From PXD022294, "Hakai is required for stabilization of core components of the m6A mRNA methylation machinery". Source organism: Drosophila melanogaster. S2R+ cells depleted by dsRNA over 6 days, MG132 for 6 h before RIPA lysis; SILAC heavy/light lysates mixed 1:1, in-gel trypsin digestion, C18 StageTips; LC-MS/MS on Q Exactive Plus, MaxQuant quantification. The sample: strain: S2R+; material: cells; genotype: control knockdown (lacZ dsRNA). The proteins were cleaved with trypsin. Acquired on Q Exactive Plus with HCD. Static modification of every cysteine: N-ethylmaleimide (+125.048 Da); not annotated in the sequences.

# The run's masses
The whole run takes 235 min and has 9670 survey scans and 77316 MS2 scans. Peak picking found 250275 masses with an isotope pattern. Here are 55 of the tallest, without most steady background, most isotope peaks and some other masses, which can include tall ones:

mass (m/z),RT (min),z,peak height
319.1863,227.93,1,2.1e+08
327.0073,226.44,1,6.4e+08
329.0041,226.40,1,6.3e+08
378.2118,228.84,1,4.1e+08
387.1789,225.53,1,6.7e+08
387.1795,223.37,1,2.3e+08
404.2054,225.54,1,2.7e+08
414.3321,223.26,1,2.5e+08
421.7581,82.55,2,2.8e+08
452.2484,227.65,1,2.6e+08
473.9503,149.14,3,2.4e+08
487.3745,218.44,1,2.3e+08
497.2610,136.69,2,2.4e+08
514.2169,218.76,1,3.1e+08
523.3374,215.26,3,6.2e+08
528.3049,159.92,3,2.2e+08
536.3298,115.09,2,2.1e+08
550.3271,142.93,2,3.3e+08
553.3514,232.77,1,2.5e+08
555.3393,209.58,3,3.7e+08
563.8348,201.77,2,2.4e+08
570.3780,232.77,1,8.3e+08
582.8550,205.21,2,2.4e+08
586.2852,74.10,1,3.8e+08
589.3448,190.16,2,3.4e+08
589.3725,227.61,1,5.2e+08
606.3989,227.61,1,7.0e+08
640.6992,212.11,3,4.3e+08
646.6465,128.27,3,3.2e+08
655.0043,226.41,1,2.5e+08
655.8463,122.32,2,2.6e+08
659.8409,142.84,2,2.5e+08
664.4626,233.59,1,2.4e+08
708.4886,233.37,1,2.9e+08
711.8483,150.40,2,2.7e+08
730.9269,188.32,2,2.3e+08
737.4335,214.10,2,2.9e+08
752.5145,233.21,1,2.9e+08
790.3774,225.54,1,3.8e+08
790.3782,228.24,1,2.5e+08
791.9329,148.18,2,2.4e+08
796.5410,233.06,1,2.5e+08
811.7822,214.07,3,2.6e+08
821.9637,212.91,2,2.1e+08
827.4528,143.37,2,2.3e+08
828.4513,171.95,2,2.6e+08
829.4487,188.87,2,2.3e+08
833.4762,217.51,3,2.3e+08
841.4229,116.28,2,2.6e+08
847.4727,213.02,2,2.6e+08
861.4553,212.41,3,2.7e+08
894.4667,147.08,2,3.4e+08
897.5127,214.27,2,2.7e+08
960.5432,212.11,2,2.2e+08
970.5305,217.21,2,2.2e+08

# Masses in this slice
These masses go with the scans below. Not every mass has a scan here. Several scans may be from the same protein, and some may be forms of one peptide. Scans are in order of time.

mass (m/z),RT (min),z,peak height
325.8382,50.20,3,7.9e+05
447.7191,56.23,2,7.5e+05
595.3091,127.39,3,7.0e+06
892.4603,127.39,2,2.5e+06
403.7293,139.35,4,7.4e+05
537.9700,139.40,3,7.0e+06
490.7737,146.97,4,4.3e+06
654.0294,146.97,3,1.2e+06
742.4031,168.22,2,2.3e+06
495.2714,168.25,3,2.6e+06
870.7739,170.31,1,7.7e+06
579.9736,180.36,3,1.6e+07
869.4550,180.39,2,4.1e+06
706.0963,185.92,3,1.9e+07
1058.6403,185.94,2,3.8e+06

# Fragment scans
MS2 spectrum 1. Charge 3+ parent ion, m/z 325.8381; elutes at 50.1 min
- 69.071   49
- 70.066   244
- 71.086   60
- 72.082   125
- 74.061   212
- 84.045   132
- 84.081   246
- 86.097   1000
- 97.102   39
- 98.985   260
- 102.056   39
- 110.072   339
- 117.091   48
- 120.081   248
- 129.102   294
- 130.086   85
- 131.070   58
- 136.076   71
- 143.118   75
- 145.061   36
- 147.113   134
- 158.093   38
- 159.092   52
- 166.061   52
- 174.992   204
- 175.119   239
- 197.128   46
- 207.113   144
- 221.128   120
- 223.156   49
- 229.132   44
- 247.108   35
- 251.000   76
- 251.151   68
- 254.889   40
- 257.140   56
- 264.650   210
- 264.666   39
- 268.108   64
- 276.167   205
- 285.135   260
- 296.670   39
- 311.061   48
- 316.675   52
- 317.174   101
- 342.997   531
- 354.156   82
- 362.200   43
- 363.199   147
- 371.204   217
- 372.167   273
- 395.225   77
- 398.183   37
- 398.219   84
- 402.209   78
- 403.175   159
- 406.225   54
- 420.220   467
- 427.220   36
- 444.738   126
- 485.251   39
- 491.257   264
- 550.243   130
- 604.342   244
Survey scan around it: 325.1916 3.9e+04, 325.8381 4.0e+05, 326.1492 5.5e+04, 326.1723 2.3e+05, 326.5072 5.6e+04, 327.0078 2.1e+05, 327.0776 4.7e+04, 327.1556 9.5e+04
Explained peaks:
mz,ion
175.119,y1
276.167,y2
363.199,y3
420.220,y4
491.257,y5
604.342,y6
371.204,y7++
444.738,y8++
372.167,b3
485.251,b4
158.093,y1-NH3
402.209,y4-H2O
362.200,y7-H2O++
354.156,b3-H2O
207.113,a2
145.061,int(GS)
223.156,int(HL-CO)
251.151,int(HL)
257.140,int(FH-CO)
285.135,int(FH)
398.219,int(FHL)
74.061,T immonium
86.097,L/I immonium
110.072,H immonium
120.081,F immonium
Top candidate: SFHLAGSTR (high)
Source protein: Midasin (Dmel\CG13185, A8DYB0)

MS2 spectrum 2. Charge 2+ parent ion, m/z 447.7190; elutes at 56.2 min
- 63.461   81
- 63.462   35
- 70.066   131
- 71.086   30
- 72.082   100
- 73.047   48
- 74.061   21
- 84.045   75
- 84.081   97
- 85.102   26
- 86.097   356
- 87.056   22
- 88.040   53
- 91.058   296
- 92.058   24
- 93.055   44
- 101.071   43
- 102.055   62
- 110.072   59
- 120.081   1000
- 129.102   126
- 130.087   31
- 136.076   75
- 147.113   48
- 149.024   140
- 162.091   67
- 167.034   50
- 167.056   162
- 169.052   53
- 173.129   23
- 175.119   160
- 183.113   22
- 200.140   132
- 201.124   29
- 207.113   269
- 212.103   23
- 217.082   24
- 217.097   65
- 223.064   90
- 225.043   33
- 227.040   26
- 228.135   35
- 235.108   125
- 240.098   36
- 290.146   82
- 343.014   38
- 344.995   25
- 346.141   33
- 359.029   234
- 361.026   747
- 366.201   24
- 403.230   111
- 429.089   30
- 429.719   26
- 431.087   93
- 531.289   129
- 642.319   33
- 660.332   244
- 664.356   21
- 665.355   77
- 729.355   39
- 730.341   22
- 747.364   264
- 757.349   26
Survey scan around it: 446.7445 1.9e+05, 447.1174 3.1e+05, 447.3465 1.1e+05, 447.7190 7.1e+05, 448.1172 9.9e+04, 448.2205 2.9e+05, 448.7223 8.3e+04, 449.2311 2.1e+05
Explained peaks:
mz,ion
175.119,y1
290.146,y2
403.230,y3
531.289,y4
660.332,y5
747.364,y6
235.108,b2
642.319,y5-H2O
729.355,y6-H2O
730.341,y6-NH3
217.097,b2-H2O
346.141,b3-H2O
207.113,a2
217.082,int(SE)
84.045,E-H2O immonium
86.097,L/I immonium
88.040,D immonium
101.071,Q immonium
102.055,E immonium
120.081,F immonium
Top candidate: FSEQLDR (high)
Source protein: Midasin (Dmel\CG13185, A8DYB0)

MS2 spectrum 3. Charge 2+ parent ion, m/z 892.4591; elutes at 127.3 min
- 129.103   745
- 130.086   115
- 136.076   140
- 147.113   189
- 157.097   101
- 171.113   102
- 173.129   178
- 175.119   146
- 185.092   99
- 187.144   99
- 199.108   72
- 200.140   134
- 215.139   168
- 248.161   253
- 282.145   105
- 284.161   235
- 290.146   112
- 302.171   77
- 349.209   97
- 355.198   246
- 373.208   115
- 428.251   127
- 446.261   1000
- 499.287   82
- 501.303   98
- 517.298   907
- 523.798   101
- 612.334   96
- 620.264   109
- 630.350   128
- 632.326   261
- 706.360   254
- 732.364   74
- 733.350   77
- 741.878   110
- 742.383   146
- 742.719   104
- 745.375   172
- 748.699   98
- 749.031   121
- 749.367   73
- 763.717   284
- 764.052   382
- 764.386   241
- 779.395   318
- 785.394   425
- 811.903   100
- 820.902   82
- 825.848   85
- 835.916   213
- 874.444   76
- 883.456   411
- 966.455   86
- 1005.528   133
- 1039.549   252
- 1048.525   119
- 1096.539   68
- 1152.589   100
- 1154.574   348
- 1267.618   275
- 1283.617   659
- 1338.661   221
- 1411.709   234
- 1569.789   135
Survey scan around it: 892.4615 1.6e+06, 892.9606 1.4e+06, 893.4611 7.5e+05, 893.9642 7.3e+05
Explained peaks:
mz,ion
147.113,y1
248.161,y2
349.209,y3
446.261,y4
517.298,y5
632.326,y6
779.395,y7
1039.549,y9
1154.574,y10
1283.617,y11
1411.709,y12
706.360,y12++
741.878,y13++
1569.789,y14
785.394,y14++
835.916,y15++
215.139,b2
302.171,b3
373.208,b4
501.303,b5
630.350,b6
745.375,b7
1005.528,b9
1152.589,b10
1267.618,b11
1338.661,b12
129.103,y1-H2O
130.086,y1-NH3
428.251,y4-H2O
499.287,y5-H2O
284.161,b3-H2O
355.198,b4-H2O
612.334,b6-H2O
187.144,a2
883.456,precursor-H2O++
171.113,int(PT-CO)
199.108,int(PT)
200.140,int(AK)
742.383,y13++ 13C
Top candidate: LTSAKEDFLFDAPTTK (high)
Source protein: Midasin (Dmel\CG13185, A8DYB0)

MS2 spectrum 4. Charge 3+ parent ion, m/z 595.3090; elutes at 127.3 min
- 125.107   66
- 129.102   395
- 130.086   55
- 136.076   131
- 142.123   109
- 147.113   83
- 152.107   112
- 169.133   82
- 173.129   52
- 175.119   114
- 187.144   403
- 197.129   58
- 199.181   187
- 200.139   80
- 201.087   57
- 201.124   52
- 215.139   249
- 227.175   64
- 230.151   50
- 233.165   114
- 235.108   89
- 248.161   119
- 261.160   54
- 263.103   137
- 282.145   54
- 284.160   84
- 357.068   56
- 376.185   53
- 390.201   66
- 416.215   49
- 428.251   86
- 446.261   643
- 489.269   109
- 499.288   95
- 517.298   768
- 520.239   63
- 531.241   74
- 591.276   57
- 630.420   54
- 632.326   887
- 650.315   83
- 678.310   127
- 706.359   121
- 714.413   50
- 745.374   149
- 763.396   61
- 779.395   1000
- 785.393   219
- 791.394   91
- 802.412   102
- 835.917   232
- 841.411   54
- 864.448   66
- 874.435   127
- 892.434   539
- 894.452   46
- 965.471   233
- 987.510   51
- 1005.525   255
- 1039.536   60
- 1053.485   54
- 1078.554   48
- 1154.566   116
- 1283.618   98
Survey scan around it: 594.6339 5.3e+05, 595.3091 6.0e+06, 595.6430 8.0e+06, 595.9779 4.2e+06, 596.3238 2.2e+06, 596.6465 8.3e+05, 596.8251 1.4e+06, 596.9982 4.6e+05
The same neutral mass as scan 3, in a different charge state and at about the same time. Shared peaks include that scan's y5, y6, y7, y10, y11, y12++, y14++ and y15++.
Explained peaks:
mz,ion
147.113,y1
248.161,y2
446.261,y4
517.298,y5
632.326,y6
779.395,y7
390.201,y7++
1154.566,y10
1283.618,y11
706.359,y12++
785.393,y14++
835.917,y15++
215.139,b2
745.374,b7
892.434,b8
1005.525,b9
129.102,y1-H2O
130.086,y1-NH3
230.151,y2-H2O
428.251,y4-H2O
499.288,y5-H2O
197.129,b2-H2O
284.160,b3-H2O
874.435,b8-H2O
987.510,b9-H2O
187.144,a2
864.448,a8
200.139,int(AK)
233.165,int(FL-CO)
235.108,int(DF-CO)
261.160,int(FL)
263.103,int(DF)
376.185,int(DFL)
416.215,int(SAKE)
520.239,int(KEDF)
Top candidate: LTSAKEDFLFDAPTTK (high)
Source protein: Midasin (Dmel\CG13185, A8DYB0)

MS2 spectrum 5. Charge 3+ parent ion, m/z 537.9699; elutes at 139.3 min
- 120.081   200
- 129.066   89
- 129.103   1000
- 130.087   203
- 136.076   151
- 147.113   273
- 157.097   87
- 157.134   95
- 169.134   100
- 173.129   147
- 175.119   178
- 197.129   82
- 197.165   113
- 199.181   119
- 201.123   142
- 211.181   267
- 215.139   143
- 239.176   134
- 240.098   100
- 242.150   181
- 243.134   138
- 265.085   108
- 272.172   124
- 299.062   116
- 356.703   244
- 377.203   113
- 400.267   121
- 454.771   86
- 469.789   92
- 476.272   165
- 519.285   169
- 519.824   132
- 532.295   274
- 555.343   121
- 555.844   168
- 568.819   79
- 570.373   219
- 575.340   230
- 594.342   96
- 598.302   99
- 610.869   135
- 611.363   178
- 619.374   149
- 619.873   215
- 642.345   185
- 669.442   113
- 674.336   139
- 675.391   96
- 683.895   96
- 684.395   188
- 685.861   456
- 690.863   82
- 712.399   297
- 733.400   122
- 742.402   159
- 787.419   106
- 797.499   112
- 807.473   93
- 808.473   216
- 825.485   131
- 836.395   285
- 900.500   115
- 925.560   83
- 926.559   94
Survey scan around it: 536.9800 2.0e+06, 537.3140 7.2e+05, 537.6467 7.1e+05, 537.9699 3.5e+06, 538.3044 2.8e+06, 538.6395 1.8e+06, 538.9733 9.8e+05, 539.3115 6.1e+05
Explained peaks:
mz,ion
147.113,y1
377.203,y3
476.272,y4
575.340,y5
712.399,y6
356.703,y6++
825.485,y7
469.789,y8++
642.345,y11++
685.861,y12++
742.402,y13++
674.336,b6
787.419,b7
900.500,b8
519.285,b9++
568.819,b10++
733.400,b13++
129.103,y1-H2O
130.087,y1-NH3
807.473,y7-H2O
532.295,precursor-NH3+++
Top candidate: KLSTEDLLHVVTEK (high)
Source protein: Midasin (Dmel\CG13185, A8DYB0)
Probable second peptide in the scan: GALEQAIQQVGIKPR [z=3] - b2 129.066, y1 175.119, b3 242.150, y2 272.172, y3 400.267, y5 570.373, y6 669.442, y7 797.499, y8 925.560

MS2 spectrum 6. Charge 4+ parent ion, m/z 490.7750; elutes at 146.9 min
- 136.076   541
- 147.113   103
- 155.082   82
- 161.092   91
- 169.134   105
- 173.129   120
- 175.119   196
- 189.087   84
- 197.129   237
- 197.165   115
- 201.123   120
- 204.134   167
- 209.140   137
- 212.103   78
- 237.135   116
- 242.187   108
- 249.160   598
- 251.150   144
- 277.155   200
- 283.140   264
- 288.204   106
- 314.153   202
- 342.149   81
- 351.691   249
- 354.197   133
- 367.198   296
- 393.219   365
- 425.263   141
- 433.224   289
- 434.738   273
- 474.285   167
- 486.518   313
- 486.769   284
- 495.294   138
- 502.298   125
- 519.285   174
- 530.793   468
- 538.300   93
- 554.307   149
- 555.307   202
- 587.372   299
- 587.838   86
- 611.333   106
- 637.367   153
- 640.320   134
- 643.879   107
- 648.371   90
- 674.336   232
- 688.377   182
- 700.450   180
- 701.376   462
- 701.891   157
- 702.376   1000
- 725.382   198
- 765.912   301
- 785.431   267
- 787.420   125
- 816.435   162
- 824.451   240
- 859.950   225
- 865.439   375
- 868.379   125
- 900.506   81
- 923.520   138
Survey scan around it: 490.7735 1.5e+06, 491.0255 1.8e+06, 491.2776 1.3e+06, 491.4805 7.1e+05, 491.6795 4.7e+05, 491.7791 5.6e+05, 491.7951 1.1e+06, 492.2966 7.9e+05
Against scan 5, this peptide measures about 348.18 Da heavier. The peaks in common include that scan's b6, b7, b8, b9++ and y1. Moved by the same mass, divided by the ion's charge: scan 5's y3 to 725.382 (y6 here), y4 to 824.451 (y7 here), y5 to 923.520 (y8 here), y6++ to 530.793 (y9++ here), y8++ to 643.879 (y11++ here).
Explained peaks:
mz,ion
147.113,y1
204.134,y2
367.198,y3
495.294,y4
725.382,y6
824.451,y7
923.520,y8
530.793,y9++
354.197,y9+++
643.879,y11++
765.912,y13++
816.435,y14++
859.950,y15++
611.333,y16+++
242.187,b2
674.336,b6
787.420,b7
900.506,b8
519.285,b9++
486.518,precursor-NH3++++
136.076,Y immonium
486.769,precursor-NH3++++ 13C
Top candidate: KLSTEDLLHVVTEKYGK (high)
Source protein: Midasin (Dmel\CG13185, A8DYB0)

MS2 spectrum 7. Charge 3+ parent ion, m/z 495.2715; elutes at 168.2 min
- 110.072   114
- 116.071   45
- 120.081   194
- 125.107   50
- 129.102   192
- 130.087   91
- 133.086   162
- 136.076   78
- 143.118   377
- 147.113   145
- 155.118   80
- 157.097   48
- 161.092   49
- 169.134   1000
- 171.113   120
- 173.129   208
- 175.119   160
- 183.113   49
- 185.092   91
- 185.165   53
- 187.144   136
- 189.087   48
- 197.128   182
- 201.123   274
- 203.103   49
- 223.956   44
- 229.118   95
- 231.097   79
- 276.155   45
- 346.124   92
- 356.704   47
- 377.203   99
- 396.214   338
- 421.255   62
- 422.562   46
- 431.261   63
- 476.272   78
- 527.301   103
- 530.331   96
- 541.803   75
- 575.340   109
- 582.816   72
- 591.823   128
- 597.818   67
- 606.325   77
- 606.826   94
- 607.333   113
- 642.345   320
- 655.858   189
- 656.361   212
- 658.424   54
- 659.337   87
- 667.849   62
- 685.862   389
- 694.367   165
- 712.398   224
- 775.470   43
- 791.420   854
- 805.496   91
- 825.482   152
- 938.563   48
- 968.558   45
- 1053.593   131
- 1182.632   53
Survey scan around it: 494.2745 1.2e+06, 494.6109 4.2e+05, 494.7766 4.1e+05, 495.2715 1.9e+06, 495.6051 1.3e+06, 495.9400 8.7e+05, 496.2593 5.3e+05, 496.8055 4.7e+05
Compared with scan 5, the neutral mass is about 128.10 Da lighter. The peaks in common include scan 5's y3, y4, y5, y6, y6++, y7, y11++ and y12++.
Explained peaks:
mz,ion
147.113,y1
276.155,y2
377.203,y3
476.272,y4
575.340,y5
712.398,y6
356.704,y6++
825.482,y7
938.563,y8
1053.593,y9
527.301,y9++
1182.632,y10
591.823,y10++
642.345,y11++
685.862,y12++
201.123,b2
129.102,y1-H2O
130.087,y1-NH3
582.816,y10-H2O++
183.113,b2-H2O
173.129,a2
346.124,int(TED)
110.072,H immonium
Top candidate: LSTEDLLHVVTEK (high)
Source protein: Midasin (Dmel\CG13185, A8DYB0)

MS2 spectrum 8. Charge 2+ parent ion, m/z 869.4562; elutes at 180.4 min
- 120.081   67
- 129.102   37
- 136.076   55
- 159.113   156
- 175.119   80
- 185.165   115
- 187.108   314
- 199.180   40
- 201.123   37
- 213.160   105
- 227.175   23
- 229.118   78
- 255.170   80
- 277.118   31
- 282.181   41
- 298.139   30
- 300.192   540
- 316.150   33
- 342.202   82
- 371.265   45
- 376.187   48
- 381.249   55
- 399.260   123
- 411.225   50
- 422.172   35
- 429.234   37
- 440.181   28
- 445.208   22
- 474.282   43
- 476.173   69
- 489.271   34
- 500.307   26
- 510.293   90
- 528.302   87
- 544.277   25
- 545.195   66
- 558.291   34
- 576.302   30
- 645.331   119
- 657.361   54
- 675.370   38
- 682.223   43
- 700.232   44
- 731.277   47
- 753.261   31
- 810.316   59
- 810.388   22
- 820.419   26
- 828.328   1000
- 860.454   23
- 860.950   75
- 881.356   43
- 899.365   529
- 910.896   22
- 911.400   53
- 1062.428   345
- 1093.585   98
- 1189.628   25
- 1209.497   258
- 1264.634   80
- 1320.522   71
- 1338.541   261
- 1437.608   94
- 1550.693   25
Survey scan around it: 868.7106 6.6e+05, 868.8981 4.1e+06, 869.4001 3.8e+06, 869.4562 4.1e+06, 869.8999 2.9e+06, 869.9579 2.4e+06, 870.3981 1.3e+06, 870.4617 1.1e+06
Explained peaks:
mz,ion
175.119,y1
645.331,y5
1264.634,y10
474.282,b4
1093.585,b9
860.454,precursor-H2O++
860.950,precursor-NH3++
120.081,F immonium
Top candidate: FGIRPFFIDVNQER (low)
Source protein: Midasin (Dmel\CG13185, A8DYB0), if the peptide is right

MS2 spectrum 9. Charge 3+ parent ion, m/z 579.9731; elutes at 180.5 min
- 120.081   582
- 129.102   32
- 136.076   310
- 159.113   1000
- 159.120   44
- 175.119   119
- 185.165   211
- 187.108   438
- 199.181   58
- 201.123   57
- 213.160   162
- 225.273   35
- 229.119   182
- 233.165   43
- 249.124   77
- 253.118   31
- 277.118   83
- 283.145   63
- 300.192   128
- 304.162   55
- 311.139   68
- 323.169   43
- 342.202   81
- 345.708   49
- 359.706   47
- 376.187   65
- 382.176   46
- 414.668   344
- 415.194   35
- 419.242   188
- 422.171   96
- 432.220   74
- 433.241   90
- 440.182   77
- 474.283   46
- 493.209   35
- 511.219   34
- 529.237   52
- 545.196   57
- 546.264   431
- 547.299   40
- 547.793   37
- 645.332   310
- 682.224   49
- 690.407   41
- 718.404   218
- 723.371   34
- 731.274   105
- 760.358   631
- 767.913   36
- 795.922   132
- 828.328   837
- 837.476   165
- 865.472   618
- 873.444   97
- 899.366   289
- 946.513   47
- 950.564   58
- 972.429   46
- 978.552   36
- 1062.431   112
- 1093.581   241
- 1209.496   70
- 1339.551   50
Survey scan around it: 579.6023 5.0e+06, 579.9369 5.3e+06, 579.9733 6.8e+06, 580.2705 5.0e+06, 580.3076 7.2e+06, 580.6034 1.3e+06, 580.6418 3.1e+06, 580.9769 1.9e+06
Explained peaks:
mz,ion
175.119,y1
304.162,y2
432.220,y3
546.264,y4
645.332,y5
323.169,y5++
760.358,y6
873.444,y7
795.922,y13++
474.283,b4
718.404,b6
359.706,b6++
865.472,b7
433.241,b7++
978.552,b8
1093.581,b9
547.299,b9++
415.194,y3-NH3
529.237,y4-NH3
690.407,a6
837.476,a7
950.564,a8
376.187,int(FID)
120.081,F immonium
Top candidate: FGIRPFFIDVNQER (high)
Source protein: Midasin (Dmel\CG13185, A8DYB0)

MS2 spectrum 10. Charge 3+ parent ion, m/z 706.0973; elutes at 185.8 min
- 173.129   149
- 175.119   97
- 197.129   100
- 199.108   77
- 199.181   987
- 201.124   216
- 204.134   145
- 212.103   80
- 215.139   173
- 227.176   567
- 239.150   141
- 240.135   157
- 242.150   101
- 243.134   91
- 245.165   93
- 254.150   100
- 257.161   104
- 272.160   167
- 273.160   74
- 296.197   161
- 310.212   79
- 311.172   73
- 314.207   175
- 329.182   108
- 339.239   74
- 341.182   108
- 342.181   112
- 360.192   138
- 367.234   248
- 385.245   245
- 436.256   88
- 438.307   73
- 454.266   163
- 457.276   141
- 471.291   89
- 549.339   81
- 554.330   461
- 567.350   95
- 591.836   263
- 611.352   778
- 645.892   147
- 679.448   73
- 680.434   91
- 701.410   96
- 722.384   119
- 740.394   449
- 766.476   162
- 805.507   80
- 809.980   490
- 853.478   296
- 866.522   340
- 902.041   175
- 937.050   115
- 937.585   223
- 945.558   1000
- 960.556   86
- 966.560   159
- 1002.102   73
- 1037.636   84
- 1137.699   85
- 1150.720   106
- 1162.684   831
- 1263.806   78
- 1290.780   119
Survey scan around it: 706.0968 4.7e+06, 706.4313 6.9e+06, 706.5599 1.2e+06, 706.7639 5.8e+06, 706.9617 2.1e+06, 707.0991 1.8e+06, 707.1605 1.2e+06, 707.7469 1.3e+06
Explained peaks:
mz,ion
204.134,y2
457.276,y5
554.330,y6
611.352,y7
740.394,y8
853.478,y9
966.560,y10
1162.684,y12
1290.780,y13
645.892,y13++
809.980,y16++
866.522,y17++
902.041,y18++
945.558,y19++
1002.102,y20++
227.176,b2
314.207,b3
385.245,b4
1150.720,b11
1263.806,b12
722.384,y8-H2O
701.410,y14-NH3++
937.050,y19-NH3++
296.197,b3-H2O
367.234,b4-H2O
567.350,b6-H2O
680.434,b7-H2O
199.181,a2
173.129,int(LS-CO)
197.129,int(PV)
201.124,int(LS)
215.139,int(LE-CO)
242.150,int(LQ)
243.134,int(LE)
254.150,int(PGV)
257.161,int(QK)
272.160,int(LSA)
310.212,int(PVL)
311.172,int(PGVG)
329.182,int(SLQ)
438.307,int(KPVL)
Top candidate: LLSALSLQKPVLLEGPPGVGK (high)
Source protein: Midasin (Dmel\CG13185, A8DYB0)

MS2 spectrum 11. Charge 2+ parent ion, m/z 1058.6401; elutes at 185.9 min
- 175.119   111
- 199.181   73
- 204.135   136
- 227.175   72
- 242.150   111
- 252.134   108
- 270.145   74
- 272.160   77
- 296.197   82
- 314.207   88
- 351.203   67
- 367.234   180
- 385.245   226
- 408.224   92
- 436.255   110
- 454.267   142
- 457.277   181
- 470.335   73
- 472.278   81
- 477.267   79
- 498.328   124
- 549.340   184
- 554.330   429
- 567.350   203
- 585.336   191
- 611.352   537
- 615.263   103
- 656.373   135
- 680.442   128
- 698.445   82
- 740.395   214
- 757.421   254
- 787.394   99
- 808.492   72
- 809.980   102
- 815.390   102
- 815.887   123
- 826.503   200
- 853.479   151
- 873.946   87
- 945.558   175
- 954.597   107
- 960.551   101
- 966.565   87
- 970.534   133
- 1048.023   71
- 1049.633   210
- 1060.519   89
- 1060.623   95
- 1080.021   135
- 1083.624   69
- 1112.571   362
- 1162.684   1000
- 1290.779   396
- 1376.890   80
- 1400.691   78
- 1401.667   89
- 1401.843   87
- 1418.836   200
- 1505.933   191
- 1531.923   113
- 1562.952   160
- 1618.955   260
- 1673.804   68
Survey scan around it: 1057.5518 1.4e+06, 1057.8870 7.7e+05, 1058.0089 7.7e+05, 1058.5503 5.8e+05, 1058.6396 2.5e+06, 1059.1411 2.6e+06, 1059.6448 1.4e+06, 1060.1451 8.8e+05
Same neutral mass as scan 10, at another charge and at about the same time. Recurring here: scan 10's y7, y8, y9, y10, y12, y13, y16++ and y19++.
Explained peaks:
mz,ion
204.135,y2
457.277,y5
554.330,y6
611.352,y7
740.395,y8
853.479,y9
966.565,y10
1162.684,y12
1290.779,y13
1418.836,y14
1531.923,y15
1618.955,y16
809.980,y16++
945.558,y19++
227.175,b2
314.207,b3
385.245,b4
498.328,b5
698.445,b7
826.503,b8
954.597,b9
1376.890,b13
1505.933,b14
1562.952,b15
296.197,b3-H2O
367.234,b4-H2O
567.350,b6-H2O
808.492,b8-H2O
199.181,a2
470.335,a5
1049.633,precursor-H2O++
242.150,int(LQ)
252.134,int(GPP)
272.160,int(LSA)
351.203,int(PPGV)
408.224,int(PPGVG)
Top candidate: LLSALSLQKPVLLEGPPGVGK (high)
Source protein: Midasin (Dmel\CG13185, A8DYB0)

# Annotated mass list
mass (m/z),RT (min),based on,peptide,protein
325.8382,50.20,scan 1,SFHLAGSTR,Midasin (A8DYB0)
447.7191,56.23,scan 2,FSEQLDR,Midasin (A8DYB0)
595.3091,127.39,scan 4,LTSAKEDFLFDAPTTK,Midasin (A8DYB0)
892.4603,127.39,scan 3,LTSAKEDFLFDAPTTK,Midasin (A8DYB0)
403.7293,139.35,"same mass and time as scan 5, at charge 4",KLSTEDLLHVVTEK,Midasin (A8DYB0)
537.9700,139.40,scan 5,KLSTEDLLHVVTEK,Midasin (A8DYB0)
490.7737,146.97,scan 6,KLSTEDLLHVVTEKYGK,Midasin (A8DYB0)
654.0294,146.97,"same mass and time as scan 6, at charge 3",KLSTEDLLHVVTEKYGK,Midasin (A8DYB0)
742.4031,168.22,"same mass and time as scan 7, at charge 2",LSTEDLLHVVTEK,Midasin (A8DYB0)
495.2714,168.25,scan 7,LSTEDLLHVVTEK,Midasin (A8DYB0)
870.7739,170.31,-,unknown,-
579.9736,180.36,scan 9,FGIRPFFIDVNQER,Midasin (A8DYB0)
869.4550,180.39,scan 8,FGIRPFFIDVNQER (uncertain),"Midasin (A8DYB0), if the peptide is right"
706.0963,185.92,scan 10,LLSALSLQKPVLLEGPPGVGK,Midasin (A8DYB0)
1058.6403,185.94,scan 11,LLSALSLQKPVLLEGPPGVGK,Midasin (A8DYB0)

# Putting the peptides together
- Scans 1, 2, 3, 4, 5, 6, 7, 9, 10 and 11: 8 peptides of Midasin (Dmel\CG13185, A8DYB0). These scans cover residues 1751-1780, 1786-1806, 1913-1921, 1953-1969 and 2015-2021 of its 5526 residues. Scan 8 may belong here too.